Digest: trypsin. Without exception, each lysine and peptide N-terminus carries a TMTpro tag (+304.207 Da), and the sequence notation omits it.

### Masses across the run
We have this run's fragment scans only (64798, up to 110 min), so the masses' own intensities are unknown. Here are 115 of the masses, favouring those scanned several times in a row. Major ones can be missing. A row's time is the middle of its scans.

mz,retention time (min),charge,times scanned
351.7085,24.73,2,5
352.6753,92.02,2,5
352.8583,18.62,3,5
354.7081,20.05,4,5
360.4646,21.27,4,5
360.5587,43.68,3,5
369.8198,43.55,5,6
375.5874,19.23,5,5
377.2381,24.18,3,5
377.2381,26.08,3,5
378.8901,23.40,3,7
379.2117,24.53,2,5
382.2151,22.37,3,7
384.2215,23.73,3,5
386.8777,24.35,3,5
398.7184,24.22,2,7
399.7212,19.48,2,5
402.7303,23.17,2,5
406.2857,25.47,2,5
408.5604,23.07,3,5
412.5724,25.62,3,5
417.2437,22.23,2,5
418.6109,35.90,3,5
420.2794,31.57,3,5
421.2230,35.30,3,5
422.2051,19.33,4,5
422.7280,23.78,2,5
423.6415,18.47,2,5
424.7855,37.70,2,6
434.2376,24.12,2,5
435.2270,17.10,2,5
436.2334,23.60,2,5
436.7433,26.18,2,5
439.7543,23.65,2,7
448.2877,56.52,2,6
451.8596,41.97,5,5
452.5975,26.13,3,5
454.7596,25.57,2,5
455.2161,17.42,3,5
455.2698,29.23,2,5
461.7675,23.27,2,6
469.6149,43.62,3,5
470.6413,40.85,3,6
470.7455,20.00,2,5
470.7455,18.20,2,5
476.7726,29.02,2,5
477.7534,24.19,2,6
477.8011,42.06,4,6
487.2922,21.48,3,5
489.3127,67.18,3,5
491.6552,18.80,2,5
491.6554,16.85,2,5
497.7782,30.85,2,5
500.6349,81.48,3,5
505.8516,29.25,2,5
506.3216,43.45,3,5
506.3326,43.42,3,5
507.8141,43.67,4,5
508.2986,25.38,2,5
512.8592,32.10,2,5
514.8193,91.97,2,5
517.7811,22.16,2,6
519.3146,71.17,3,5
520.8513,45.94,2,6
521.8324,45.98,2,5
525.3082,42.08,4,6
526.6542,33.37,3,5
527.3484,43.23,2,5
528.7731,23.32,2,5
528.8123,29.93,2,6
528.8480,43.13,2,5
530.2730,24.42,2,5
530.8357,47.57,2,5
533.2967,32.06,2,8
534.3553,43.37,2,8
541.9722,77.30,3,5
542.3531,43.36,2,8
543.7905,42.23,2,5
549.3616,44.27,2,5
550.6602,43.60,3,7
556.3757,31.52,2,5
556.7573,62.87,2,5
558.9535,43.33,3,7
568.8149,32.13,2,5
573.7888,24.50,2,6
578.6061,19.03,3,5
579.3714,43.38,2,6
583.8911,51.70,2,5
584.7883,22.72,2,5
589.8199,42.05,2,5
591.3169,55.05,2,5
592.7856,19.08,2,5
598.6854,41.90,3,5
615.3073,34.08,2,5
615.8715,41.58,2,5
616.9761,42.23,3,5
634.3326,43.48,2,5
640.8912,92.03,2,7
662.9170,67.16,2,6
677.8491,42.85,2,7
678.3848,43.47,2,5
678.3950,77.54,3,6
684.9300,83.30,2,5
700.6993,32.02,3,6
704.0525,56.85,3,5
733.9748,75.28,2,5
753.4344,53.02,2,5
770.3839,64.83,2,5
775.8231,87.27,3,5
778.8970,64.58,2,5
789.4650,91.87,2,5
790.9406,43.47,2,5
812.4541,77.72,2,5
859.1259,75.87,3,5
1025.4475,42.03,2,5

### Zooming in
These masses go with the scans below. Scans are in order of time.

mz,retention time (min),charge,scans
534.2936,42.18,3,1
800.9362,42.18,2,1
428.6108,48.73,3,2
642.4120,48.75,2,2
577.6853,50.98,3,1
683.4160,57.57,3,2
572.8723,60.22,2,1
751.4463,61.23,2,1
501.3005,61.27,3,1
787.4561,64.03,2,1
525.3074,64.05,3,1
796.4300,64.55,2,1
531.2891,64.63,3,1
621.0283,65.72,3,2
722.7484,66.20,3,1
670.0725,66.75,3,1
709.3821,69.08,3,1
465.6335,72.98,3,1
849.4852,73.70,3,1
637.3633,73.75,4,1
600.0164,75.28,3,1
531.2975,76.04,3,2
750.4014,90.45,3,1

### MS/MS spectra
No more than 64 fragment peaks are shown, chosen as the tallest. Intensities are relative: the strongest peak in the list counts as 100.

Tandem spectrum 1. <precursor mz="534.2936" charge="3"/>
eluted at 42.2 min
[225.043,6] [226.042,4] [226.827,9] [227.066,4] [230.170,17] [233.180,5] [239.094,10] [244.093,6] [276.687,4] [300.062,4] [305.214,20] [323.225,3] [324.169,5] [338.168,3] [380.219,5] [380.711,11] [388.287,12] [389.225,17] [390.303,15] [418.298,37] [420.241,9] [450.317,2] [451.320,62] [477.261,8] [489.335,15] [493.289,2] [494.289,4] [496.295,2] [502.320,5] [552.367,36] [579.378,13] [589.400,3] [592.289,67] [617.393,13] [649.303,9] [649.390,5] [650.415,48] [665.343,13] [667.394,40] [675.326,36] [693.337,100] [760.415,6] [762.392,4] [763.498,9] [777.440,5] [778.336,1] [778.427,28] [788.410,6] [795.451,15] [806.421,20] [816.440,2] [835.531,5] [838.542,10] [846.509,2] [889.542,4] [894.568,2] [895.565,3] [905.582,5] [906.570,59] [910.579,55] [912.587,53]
Rank 1: DGDTIQDTK
ID confidence: confident
Ions assigned: 244.093 = int(QD) | 276.687 = y2++ | 305.214 = whole tag | 389.225 = y4-H2O++ | 420.241 = b1+ | 451.320 = y1+ | 477.261 = b2+ | 496.295 = y6-H2O++ | 552.367 = y2+ | 592.289 = b3+ | 665.343 = a4+ | 667.394 = y3+ | 675.326 = b4-H2O+ | 693.337 = b4+ | 777.440 = y4-H2O+ | 778.427 = y4-NH3+ | 788.410 = b5-H2O+ | 795.451 = y4+ | 806.421 = b5+

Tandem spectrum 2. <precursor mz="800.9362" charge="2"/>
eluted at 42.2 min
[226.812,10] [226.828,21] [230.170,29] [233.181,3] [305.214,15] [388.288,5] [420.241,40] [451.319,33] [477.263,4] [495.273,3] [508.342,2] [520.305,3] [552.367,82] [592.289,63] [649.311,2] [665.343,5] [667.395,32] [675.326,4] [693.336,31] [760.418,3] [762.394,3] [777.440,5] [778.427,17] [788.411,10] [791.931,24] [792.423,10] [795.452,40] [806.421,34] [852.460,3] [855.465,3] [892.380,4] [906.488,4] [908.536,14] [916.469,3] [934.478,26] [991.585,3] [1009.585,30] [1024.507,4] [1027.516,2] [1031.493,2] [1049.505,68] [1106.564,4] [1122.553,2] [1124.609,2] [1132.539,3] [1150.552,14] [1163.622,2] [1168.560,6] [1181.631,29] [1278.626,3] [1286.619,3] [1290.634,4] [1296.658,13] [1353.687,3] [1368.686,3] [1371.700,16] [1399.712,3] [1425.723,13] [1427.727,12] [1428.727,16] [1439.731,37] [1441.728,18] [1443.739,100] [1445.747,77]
Same neutral mass as scan 1, in a different charge state and at about the same time. Shared peaks include that scan's b2+, b3+, b4+, b5+, y1+, y2+, y3+ and y4+.
Rank 1: DGDTIQDTK
ID confidence: confident
Ions assigned: 305.214 = whole tag | 420.241 = b1+ | 451.319 = y1+ | 477.263 = b2+ | 552.367 = y2+ | 592.289 = b3+ | 665.343 = a4+ | 667.395 = y3+ | 675.326 = b4-H2O+ | 693.336 = b4+ | 777.440 = y4-H2O+ | 778.427 = y4-NH3+ | 788.411 = b5-H2O+ | 791.931 = precursor-H2O++ | 792.423 = precursor-NH3++ | 795.452 = y4+ | 806.421 = b5+ | 906.488 = a6+ | 908.536 = y5+ | 916.469 = b6-H2O+ | 934.478 = b6+ | 1009.585 = y6+ | 1031.493 = b7-H2O+ | 1049.505 = b7+ | 1122.553 = a8+ | 1124.609 = y7+ | 1132.539 = b8-H2O+ | 1150.552 = b8+ | 1163.622 = y8-H2O+ | 1181.631 = y8+

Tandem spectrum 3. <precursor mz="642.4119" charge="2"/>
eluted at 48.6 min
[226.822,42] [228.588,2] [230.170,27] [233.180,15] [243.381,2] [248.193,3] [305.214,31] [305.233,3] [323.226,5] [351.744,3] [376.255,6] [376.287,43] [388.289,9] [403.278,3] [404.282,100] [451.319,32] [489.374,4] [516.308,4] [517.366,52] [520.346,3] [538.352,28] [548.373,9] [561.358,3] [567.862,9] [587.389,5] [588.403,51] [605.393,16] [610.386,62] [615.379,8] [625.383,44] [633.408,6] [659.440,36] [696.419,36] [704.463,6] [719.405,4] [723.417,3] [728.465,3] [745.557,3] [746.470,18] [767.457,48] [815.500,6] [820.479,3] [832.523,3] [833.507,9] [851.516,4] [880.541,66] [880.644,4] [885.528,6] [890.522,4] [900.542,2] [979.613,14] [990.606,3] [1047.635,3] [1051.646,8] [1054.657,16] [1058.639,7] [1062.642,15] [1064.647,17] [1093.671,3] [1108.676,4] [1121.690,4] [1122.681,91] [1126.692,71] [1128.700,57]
Rank 1: VIAASSK
ID confidence: confident
Ions assigned: 305.214 = whole tag | 376.287 = a1+ | 404.282 = b1+ | 451.319 = y1+ | 489.374 = a2+ | 517.366 = b2+ | 520.346 = y2-H2O+ | 538.352 = y2+ | 588.403 = b3+ | 625.383 = y3+ | 633.408 = precursor-H2O++ | 659.440 = b4+ | 696.419 = y4+ | 728.465 = b5-H2O+ | 746.470 = b5+ | 767.457 = y5+ | 815.500 = b6-H2O+ | 833.507 = b6+ | 880.541 = y6+

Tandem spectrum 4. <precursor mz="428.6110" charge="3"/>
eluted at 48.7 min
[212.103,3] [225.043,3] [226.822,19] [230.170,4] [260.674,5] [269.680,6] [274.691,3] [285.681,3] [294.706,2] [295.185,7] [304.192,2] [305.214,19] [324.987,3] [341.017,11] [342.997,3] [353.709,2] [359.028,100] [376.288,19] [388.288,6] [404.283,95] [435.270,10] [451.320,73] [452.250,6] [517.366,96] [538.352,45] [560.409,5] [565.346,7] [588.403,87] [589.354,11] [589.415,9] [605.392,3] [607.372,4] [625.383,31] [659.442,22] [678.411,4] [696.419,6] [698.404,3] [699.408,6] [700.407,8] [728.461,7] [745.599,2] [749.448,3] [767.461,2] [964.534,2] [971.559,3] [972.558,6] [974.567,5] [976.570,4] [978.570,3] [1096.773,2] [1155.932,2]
Same neutral mass as scan 3, in a different charge state and at about the same time. The peaks in common include scan 3's b2+, b3+, b4+, y1+, y2+, y3+, y4+ and y5+.
Rank 1: VIAASSK
ID confidence: confident
Ions assigned: 260.674 = y2-H2O++ | 269.680 = y2++ | 304.192 = y3-H2O++ | 305.214 = whole tag | 376.288 = a1+ | 404.283 = b1+ | 451.320 = y1+ | 517.366 = b2+ | 538.352 = y2+ | 560.409 = a3+ | 588.403 = b3+ | 607.372 = y3-H2O+ | 625.383 = y3+ | 659.442 = b4+ | 678.411 = y4-H2O+ | 696.419 = y4+ | 728.461 = b5-H2O+ | 749.448 = y5-H2O+ | 767.461 = y5+

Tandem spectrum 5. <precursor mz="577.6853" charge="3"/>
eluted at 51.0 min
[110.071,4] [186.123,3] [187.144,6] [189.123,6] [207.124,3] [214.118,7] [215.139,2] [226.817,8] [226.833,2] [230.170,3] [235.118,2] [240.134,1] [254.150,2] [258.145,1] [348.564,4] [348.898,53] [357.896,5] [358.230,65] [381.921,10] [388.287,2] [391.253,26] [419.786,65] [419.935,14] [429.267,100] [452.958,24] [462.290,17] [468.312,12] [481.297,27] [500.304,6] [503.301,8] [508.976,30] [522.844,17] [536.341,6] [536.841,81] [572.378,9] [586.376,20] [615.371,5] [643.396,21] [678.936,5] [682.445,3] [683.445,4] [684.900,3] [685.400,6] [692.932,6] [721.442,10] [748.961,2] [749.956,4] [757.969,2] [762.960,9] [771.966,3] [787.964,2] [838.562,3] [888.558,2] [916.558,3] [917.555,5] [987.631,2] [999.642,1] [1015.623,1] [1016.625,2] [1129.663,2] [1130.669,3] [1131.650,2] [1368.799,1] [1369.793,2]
Rank 1: TKPHVNVGTIG
ID confidence: confident
Ions assigned: 110.071 = imm H | 189.123 = y2+ | 240.134 = int(VGT-H2O) | 258.145 = int(VGT) | 419.786 = b2++ | 468.312 = b3++ | 536.841 = b4++ | 586.376 = b5++ | 643.396 = b6++ | 692.932 = b7++ | 721.442 = b8++ | 762.960 = b9-H2O++ | 771.966 = b9++ | 838.562 = b2+

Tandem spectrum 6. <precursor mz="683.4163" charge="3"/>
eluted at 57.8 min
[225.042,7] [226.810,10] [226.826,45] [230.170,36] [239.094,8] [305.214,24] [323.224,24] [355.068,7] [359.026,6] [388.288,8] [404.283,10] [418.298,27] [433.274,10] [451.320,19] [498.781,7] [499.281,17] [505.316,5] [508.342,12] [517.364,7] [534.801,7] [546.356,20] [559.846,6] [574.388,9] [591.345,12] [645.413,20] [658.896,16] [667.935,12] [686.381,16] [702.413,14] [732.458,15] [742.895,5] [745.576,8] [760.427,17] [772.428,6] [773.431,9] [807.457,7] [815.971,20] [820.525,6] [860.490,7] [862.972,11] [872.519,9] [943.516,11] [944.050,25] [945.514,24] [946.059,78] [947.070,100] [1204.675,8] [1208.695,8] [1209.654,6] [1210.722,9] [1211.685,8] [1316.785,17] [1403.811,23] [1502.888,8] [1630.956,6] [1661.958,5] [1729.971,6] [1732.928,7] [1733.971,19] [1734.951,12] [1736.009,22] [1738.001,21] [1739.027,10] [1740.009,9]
Rank 1: IQVSPTKPLATQ(deam)R
ID confidence: fairly confident
Ions assigned: 305.214 = whole tag | 418.298 = b1+ | 546.356 = b2+ | 559.846 = y7++ | 658.896 = y9++ | 686.381 = y6+ | 702.413 = y10++ | 732.458 = b4+ | 807.457 = y12-NH3++ | 815.971 = y12++ | 1316.785 = y9+ | 1403.811 = y10+ | 1502.888 = y11+ | 1630.956 = y12+

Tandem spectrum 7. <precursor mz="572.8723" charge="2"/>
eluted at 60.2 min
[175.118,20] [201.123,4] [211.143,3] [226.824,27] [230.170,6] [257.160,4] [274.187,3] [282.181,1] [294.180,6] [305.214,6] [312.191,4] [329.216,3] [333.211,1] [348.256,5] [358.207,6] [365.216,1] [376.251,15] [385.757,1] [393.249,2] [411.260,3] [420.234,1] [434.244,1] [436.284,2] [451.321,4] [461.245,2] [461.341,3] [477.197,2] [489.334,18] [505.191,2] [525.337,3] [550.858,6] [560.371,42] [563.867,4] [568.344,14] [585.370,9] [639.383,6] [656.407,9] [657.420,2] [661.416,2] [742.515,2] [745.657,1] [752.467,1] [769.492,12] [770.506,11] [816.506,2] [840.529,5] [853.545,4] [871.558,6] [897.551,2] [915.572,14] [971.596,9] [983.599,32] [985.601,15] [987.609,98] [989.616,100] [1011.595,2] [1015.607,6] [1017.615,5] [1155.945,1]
Rank 1: AIAPLTVR
ID confidence: confident
Ions assigned: 175.118 = y1+ | 257.160 = y2-NH3+ | 274.187 = y2+ | 282.181 = int(IAP) | 294.180 = int(PLT-H2O) | 305.214 = whole tag | 312.191 = int(PLT) | 348.256 = a1+ | 358.207 = y3-NH3+ | 376.251 = b1+ | 411.260 = int(PLTV) | 461.341 = a2+ | 489.334 = b2+ | 560.371 = b3+ | 563.867 = precursor-H2O++ | 568.344 = y5-NH3+ | 585.370 = y5+ | 639.383 = y6-NH3+ | 656.407 = y6+ | 657.420 = b4+ | 742.515 = a5+ | 752.467 = y7-NH3+ | 769.492 = y7+ | 770.506 = b5+ | 853.545 = b6-H2O+ | 871.558 = b6+

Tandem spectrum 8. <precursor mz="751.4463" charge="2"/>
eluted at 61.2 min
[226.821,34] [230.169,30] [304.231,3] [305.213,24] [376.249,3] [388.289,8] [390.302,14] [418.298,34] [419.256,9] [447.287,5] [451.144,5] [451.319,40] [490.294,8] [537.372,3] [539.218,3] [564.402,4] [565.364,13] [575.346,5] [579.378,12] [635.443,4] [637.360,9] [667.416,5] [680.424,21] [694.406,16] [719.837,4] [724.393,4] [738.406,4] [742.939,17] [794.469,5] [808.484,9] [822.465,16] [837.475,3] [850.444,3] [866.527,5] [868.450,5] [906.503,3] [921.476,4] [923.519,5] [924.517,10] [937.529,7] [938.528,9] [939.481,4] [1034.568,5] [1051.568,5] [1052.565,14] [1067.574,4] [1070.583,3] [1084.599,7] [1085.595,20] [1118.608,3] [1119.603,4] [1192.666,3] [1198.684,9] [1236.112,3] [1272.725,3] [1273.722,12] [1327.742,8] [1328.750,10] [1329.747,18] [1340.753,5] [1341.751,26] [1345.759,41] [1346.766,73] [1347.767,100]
Rank 1: LFEQTQK
ID confidence: confident
Ions assigned: 305.213 = whole tag | 390.302 = a1+ | 418.298 = b1+ | 451.319 = y1+ | 537.372 = a2+ | 565.364 = b2+ | 579.378 = y2+ | 680.424 = y3+ | 694.406 = b3+ | 742.939 = precursor-NH3++ | 794.469 = a4+ | 808.484 = y4+ | 822.465 = b4+ | 923.519 = b5+ | 937.529 = y5+ | 1051.568 = b6+ | 1067.574 = y6-NH3+ | 1084.599 = y6+

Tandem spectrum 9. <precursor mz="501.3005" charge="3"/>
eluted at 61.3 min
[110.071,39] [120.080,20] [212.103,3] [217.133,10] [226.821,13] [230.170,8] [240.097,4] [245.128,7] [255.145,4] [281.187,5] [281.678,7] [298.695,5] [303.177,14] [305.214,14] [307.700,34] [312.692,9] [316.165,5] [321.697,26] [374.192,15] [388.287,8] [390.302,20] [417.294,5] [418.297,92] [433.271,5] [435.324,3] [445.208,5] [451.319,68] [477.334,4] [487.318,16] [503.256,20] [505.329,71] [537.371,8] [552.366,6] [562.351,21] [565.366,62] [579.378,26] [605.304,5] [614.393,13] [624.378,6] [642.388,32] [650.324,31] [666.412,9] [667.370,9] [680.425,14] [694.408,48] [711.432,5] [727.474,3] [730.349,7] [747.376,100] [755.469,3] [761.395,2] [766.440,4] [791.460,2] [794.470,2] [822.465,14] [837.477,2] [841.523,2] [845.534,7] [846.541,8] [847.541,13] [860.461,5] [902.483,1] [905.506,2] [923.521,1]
The same neutral mass as scan 8, in a different charge state and at about the same time. Shared peaks include that scan's b1+, b2+, b3+, b4+, b5+, y1+, y2+ and y3+.
Rank 1: LFEQTQK
ID confidence: confident
Ions assigned: 120.080 = imm F | 281.678 = y2-NH3++ | 305.214 = whole tag | 390.302 = a1+ | 418.297 = b1+ | 451.319 = y1+ | 537.371 = a2+ | 562.351 = y2-NH3+ | 565.366 = b2+ | 579.378 = y2+ | 666.412 = a3+ | 680.425 = y3+ | 694.408 = b3+ | 791.460 = y4-NH3+ | 794.470 = a4+ | 822.465 = b4+ | 905.506 = b5-H2O+ | 923.521 = b5+
Likely interfering peptide: LSHLPFAEQR (3+), giving 303.177 = y2+ | 503.256 = y4+ | 505.329 = b2+ | 642.388 = b3+ | 650.324 = y5+ | 747.376 = y6+ | 755.469 = b4+ | 860.461 = y7+

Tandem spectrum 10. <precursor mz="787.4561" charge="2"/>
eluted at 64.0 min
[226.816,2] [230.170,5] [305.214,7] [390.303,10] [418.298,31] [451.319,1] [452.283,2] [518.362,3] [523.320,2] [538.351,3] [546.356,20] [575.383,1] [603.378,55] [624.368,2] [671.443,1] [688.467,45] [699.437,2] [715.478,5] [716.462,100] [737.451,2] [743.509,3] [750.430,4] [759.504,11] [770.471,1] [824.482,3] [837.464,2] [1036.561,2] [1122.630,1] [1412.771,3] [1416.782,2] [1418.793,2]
Rank 1: FATLSPDSK
ID confidence: fairly confident
Ions assigned: 305.214 = whole tag | 451.319 = y1+ | 452.283 = b1+ | 523.320 = b2+ | 538.351 = y2+ | 624.368 = b3+ | 737.451 = b4+ | 750.430 = y4+ | 824.482 = b5+ | 837.464 = y5+ | 1036.561 = b7+ | 1122.630 = y8+

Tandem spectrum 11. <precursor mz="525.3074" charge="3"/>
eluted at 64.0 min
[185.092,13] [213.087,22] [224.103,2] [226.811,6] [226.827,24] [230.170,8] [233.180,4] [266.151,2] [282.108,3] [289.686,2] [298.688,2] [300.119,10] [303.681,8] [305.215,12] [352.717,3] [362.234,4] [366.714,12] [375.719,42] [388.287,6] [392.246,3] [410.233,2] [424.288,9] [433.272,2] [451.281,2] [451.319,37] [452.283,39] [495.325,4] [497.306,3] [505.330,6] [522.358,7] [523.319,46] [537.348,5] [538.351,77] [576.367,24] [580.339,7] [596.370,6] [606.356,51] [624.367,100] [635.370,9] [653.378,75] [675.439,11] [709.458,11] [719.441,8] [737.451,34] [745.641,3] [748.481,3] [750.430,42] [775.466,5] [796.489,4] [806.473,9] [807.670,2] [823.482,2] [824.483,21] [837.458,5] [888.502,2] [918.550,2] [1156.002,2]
The same neutral mass as scan 10, in a different charge state and at about the same time. Recurring here: scan 10's b2+, b3+, b4+, b5+, y1+, y2+, y4+ and y5+.
Rank 1: FATLSPDSK
ID confidence: confident
Ions assigned: 185.092 = int(SP) | 213.087 = int(PD) | 282.108 = int(SPD-H2O) | 300.119 = int(SPD) | 305.215 = whole tag | 366.714 = y4-H2O++ | 375.719 = y4++ | 410.233 = y5-H2O++ | 424.288 = a1+ | 451.319 = y1+ | 452.283 = b1+ | 495.325 = a2+ | 523.319 = b2+ | 538.351 = y2+ | 596.370 = a3+ | 606.356 = b3-H2O+ | 624.367 = b3+ | 635.370 = y3-H2O+ | 653.378 = y3+ | 709.458 = a4+ | 719.441 = b4-H2O+ | 737.451 = b4+ | 750.430 = y4+ | 796.489 = a5+ | 806.473 = b5-H2O+ | 824.483 = b5+ | 837.458 = y5+

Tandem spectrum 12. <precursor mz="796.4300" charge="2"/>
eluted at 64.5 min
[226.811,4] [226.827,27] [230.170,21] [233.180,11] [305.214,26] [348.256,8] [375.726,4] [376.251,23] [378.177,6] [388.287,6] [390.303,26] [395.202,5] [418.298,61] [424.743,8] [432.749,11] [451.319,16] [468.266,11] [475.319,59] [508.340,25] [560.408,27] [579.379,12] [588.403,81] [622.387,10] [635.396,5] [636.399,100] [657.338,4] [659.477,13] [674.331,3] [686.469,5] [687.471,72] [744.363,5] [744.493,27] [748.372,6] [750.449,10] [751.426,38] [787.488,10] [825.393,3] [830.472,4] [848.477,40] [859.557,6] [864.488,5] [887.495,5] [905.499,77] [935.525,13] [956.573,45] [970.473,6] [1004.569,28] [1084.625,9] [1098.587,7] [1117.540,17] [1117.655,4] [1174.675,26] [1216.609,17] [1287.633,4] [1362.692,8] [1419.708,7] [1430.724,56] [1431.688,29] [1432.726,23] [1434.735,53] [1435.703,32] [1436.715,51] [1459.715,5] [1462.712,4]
Rank 1: AVFQNAYVGYR
ID confidence: fairly confident
Ions assigned: 305.214 = whole tag | 348.256 = a1+ | 376.251 = b1+ | 378.177 = y3-NH3+ | 395.202 = y3+ | 475.319 = b2+ | 622.387 = b3+ | 657.338 = y5+ | 750.449 = b4+ | 825.393 = y7-NH3+ | 864.488 = b5+ | 935.525 = b6+ | 970.473 = y8+ | 1098.587 = b7+ | 1117.540 = y9+ | 1216.609 = y10+

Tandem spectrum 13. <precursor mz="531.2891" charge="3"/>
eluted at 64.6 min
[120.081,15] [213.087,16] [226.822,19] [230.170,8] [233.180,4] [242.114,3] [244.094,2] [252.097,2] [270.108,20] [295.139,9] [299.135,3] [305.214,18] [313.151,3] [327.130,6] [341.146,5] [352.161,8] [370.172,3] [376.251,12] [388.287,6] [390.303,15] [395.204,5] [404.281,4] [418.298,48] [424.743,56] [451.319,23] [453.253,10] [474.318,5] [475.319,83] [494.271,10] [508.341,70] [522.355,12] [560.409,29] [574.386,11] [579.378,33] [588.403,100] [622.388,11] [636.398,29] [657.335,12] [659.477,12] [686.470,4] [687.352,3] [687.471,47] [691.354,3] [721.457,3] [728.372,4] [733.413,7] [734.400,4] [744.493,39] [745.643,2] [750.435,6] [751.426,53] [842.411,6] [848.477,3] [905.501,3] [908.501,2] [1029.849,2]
The same neutral mass as scan 12, in a different charge state and at about the same time. The peaks in common include that scan's b1+, b2+, b3+, y3+ and y5+.
Rank 1: AVFQNAYVGYR
ID confidence: confident
Ions assigned: 120.081 = imm F | 305.214 = whole tag | 376.251 = b1+ | 395.204 = y3+ | 475.319 = b2+ | 494.271 = y4+ | 622.388 = b3+ | 657.335 = y5+ | 728.372 = y6+ | 733.413 = b4-NH3+ | 842.411 = y7+

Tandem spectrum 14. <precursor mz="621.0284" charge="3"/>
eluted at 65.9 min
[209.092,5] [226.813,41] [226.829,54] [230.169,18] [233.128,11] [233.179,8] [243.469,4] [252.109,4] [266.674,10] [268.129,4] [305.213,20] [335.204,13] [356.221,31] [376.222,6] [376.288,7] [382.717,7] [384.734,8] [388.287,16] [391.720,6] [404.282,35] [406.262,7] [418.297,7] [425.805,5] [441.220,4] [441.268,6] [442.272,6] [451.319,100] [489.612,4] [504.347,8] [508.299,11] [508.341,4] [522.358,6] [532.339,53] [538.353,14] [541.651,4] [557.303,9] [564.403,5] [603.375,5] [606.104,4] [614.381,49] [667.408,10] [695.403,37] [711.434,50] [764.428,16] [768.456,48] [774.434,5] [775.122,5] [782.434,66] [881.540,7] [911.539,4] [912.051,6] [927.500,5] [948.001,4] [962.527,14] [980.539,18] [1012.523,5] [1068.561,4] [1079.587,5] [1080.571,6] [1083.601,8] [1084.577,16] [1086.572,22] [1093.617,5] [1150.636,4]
Rank 1: VQYSPTLGPYK
ID confidence: confident
Ions assigned: 305.213 = whole tag | 356.221 = y3++ | 376.222 = y4-NH3++ | 376.288 = a1+ | 384.734 = y4++ | 404.282 = b1+ | 451.319 = y1+ | 504.347 = a2+ | 532.339 = b2+ | 614.381 = y2+ | 667.408 = a3+ | 695.403 = b3+ | 711.434 = y3+ | 764.428 = b4-H2O+ | 768.456 = y4+ | 782.434 = b4+ | 881.540 = y5+ | 962.527 = b6-H2O+ | 980.539 = b6+ | 1093.617 = b7+ | 1150.636 = b8+

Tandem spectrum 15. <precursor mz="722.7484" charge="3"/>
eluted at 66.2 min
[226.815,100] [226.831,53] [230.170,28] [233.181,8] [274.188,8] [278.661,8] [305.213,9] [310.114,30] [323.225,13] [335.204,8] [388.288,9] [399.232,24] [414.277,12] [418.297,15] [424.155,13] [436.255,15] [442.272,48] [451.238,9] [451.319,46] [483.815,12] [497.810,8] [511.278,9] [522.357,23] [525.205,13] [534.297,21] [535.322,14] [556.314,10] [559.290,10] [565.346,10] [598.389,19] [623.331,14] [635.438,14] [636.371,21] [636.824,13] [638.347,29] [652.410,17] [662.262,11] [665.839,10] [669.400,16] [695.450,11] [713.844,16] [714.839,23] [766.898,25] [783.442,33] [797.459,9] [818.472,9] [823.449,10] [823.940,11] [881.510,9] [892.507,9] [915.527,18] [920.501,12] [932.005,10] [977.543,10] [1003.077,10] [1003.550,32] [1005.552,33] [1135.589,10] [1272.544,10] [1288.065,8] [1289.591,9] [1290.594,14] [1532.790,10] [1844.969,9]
Rank 1: HNIQVNGIAPGYFK
ID confidence: confident
Ions assigned: 278.661 = b2++ | 305.213 = whole tag | 335.204 = b3++ | 399.232 = b4++ | 414.277 = a1+ | 442.272 = b1+ | 451.319 = y1+ | 534.297 = b7++ | 556.314 = b2+ | 598.389 = y2+ | 669.400 = b3+ | 797.459 = b4+ | 818.472 = y4+ | 915.527 = y5+

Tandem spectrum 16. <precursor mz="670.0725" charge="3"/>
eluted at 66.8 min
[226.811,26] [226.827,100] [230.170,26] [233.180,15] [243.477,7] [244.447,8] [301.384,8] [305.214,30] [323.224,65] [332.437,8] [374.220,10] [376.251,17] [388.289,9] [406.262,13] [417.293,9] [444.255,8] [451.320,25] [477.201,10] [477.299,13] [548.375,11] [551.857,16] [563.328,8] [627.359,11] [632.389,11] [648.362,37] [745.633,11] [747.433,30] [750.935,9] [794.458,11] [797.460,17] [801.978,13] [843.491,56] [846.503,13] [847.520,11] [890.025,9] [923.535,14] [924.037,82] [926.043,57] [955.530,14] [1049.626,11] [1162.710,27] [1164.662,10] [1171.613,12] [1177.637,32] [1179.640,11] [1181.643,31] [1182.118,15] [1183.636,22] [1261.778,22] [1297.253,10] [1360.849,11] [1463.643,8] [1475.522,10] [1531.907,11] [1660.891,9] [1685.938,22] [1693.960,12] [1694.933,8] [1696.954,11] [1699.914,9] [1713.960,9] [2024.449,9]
Rank 1: NSAAVVELIREAK
ID confidence: leaning
Ions assigned: 305.214 = whole tag | 451.320 = y1+ | 648.362 = b4+ | 747.433 = b5+ | 846.503 = b6+ | 1162.710 = y7+ | 1261.778 = y8+ | 1360.849 = y9+

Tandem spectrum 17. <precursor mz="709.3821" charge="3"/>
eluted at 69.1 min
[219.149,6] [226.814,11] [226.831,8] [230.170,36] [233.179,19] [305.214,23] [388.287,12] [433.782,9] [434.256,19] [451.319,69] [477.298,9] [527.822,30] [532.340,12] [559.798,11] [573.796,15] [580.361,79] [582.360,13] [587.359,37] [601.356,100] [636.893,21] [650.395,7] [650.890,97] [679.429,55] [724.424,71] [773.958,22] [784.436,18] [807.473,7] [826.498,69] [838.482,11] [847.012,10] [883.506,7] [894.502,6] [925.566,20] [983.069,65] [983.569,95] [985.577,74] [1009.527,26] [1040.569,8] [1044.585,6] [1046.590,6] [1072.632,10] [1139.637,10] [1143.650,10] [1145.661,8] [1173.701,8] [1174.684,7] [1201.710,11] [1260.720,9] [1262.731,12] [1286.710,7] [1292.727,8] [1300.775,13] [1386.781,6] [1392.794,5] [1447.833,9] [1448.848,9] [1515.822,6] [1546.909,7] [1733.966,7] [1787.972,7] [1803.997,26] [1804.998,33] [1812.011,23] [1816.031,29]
Rank 1: NIFQSDHPVAMMK
ID confidence: fairly confident
Ions assigned: 305.214 = whole tag | 451.319 = y1+ | 532.340 = b2+ | 573.796 = b7++ | 582.360 = y2+ | 784.436 = y4+ | 807.473 = b4+ | 883.506 = y5+ | 894.502 = b5+ | 1009.527 = b6+
Likely interfering peptide: EKSTFVFVEK (3+), giving 580.361 = y2+ | 679.429 = y3+ | 826.498 = y4+ | 925.566 = y5+ | 1072.632 = y6+ | 1201.710 = b5+ | 1260.720 = y8+ | 1300.775 = b6+ | 1546.909 = b8+

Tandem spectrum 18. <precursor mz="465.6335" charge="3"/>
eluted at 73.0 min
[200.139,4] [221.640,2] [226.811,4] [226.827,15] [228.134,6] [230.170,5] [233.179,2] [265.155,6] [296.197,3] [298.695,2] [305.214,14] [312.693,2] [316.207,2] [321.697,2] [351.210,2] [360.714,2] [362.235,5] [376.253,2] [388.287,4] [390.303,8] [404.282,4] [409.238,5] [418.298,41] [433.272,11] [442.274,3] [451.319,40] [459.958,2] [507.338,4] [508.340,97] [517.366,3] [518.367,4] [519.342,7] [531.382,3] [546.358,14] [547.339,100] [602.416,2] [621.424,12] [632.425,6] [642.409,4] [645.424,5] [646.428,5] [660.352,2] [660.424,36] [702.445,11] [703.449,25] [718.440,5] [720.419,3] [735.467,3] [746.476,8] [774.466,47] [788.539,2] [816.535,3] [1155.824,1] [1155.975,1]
Rank 1: IELNIGK
ID confidence: tentative
Competing matches: LELNLGK [doubtful]
I/L variants: identical fragment masses.
Ions assigned under the best match: 200.139 = int(LN-CO) | 228.134 = int(LN) | 305.214 = whole tag | 390.303 = a1+ | 418.298 = b1+ | 451.319 = y1+ | 459.958 = precursor-NH3+++ | 508.340 = y2+ | 519.342 = a2+ | 547.339 = b2+ | 621.424 = y3+ | 632.425 = a3+ | 642.409 = b3-H2O+ | 660.424 = b3+ | 718.440 = y4-NH3+ | 735.467 = y4+ | 746.476 = a4+ | 774.466 = b4+

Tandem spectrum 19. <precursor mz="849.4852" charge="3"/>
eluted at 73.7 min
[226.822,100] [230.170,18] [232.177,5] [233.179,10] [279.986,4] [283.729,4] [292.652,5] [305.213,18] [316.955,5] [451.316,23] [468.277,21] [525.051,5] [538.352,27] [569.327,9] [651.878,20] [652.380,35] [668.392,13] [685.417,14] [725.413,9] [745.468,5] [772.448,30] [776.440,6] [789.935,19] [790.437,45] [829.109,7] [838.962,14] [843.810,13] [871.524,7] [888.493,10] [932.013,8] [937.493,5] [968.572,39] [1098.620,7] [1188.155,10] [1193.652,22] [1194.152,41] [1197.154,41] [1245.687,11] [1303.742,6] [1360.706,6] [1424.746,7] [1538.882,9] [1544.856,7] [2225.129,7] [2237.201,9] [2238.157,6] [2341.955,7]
Rank 1: YTVSKDFEPVSFSK
ID confidence: confident
Ions assigned: 305.213 = whole tag | 451.316 = y1+ | 468.277 = b1+ | 538.352 = y2+ | 569.327 = b2+ | 651.878 = b6++ | 668.392 = b3+ | 685.417 = y3+ | 725.413 = b7++ | 772.448 = y4+ | 789.935 = b8++ | 843.810 = precursor-NH3+++ | 871.524 = y5+ | 968.572 = y6+

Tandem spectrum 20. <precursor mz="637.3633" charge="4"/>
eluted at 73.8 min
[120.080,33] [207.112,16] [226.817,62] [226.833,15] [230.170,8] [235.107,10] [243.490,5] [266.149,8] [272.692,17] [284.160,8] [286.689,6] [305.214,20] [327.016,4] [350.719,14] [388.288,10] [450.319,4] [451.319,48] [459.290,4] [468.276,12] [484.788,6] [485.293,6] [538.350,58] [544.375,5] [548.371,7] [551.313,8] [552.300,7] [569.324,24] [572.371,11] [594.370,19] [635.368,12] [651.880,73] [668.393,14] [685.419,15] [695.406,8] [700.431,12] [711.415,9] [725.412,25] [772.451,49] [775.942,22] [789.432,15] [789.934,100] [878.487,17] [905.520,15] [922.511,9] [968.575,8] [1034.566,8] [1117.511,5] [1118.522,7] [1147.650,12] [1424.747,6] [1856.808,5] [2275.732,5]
Same neutral mass as scan 19, at another charge and at about the same time. Recurring here: that scan's b6++, b7++, b8++, y1+, y2+, y3+, y4+ and y6+.
Rank 1: YTVSKDFEPVSFSK
ID confidence: confident
Ions assigned: 120.080 = imm F | 207.112 = int(SF-CO) | 235.107 = int(SF) | 266.149 = int(PVS-H2O) | 284.160 = int(PVS) | 305.214 = whole tag | 451.319 = y1+ | 468.276 = b1+ | 484.788 = y6++ | 485.293 = y6++ M+1 | 538.350 = y2+ | 551.313 = b2-H2O+ | 569.324 = b2+ | 594.370 = b5++ | 635.368 = int(SKD) | 651.880 = b6++ | 668.393 = b3+ | 685.419 = y3+ | 695.406 = int(KDF) | 725.412 = b7++ | 772.451 = y4+ | 789.934 = b8++ | 922.511 = b11-H2O++ | 968.575 = y6+

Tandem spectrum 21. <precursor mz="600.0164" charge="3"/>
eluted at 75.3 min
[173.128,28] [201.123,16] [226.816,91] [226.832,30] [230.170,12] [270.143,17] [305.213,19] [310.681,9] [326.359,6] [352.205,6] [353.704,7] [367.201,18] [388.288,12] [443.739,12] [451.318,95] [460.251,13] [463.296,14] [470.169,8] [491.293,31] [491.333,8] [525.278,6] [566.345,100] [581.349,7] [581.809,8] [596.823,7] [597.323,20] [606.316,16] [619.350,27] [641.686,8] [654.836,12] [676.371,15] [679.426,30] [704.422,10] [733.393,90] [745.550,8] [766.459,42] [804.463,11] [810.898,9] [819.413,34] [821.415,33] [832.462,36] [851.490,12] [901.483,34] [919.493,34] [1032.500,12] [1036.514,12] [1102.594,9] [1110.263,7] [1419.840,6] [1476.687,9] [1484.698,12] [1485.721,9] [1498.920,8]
Rank 1: WQGGVSLSLDK
ID confidence: confident
Ions assigned: 173.128 = int(SL-CO) | 201.123 = int(SL) | 305.213 = whole tag | 451.318 = y1+ | 463.296 = a1+ | 491.293 = b1+ | 566.345 = y2+ | 619.350 = b2+ | 676.371 = b3+ | 679.426 = y3+ | 733.393 = b4+ | 766.459 = y4+ | 804.463 = a5+ | 832.462 = b5+ | 901.483 = b6-H2O+ | 919.493 = b6+

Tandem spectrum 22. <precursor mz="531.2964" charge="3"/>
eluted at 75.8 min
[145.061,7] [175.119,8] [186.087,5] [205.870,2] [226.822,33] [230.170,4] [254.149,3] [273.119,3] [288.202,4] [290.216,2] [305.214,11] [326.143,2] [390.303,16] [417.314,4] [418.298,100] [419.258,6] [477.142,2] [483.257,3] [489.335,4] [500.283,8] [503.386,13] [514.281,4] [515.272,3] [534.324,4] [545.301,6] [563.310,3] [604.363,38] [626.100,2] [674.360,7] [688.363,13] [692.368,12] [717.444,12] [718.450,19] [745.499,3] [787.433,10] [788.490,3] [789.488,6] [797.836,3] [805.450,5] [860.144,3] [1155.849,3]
Rank 1: NWSLVSTPLDR
ID confidence: confident
Ions assigned: 175.119 = y1+ | 273.119 = y2-NH3+ | 305.214 = whole tag | 419.258 = b1+ | 483.257 = y4-NH3+ | 500.283 = y4+ | 674.360 = b3-H2O+ | 688.363 = y6+ | 692.368 = b3+ | 787.433 = y7+ | 805.450 = b4+

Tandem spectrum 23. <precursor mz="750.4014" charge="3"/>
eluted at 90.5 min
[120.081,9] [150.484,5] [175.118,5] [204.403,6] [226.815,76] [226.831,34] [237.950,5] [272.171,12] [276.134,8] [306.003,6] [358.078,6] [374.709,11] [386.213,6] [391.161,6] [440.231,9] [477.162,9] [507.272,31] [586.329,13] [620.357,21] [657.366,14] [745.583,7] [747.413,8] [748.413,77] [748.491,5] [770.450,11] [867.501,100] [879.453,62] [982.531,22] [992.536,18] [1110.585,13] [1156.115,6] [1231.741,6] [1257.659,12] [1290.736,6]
Rank 1: SDIQMIFQDPLASLNPR
ID confidence: confident
Ions assigned: 120.081 = imm F | 175.118 = y1+ | 272.171 = y2+ | 276.134 = int(FQ) | 386.213 = y3+ | 391.161 = int(FQD) | 507.272 = b2+ | 586.329 = y5+ | 620.357 = b3+ | 657.366 = y6+ | 748.413 = b4+ | 770.450 = y7+ | 867.501 = y8+ | 879.453 = b5+ | 982.531 = y9+ | 992.536 = b6+ | 1110.585 = y10+ | 1257.659 = y11+

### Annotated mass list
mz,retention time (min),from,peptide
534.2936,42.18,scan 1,DGDTIQDTK
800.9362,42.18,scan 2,DGDTIQDTK
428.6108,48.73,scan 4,VIAASSK
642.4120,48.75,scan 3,VIAASSK
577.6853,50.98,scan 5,TKPHVNVGTIG
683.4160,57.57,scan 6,IQVSPTKPLATQ(deam)R
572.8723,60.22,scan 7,AIAPLTVR
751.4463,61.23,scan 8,LFEQTQK
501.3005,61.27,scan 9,LFEQTQK
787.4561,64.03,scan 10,FATLSPDSK
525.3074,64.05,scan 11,FATLSPDSK
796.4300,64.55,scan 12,AVFQNAYVGYR
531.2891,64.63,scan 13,AVFQNAYVGYR
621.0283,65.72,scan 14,VQYSPTLGPYK
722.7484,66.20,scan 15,HNIQVNGIAPGYFK
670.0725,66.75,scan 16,NSAAVVELIREAK (uncertain)
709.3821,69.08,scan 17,NIFQSDHPVAMMK
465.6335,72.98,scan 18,IELNIGK (I or L uncertain)
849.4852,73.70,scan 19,YTVSKDFEPVSFSK
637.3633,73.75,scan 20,YTVSKDFEPVSFSK
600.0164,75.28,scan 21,WQGGVSLSLDK
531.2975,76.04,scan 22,NWSLVSTPLDR
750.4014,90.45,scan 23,SDIQMIFQDPLASLNPR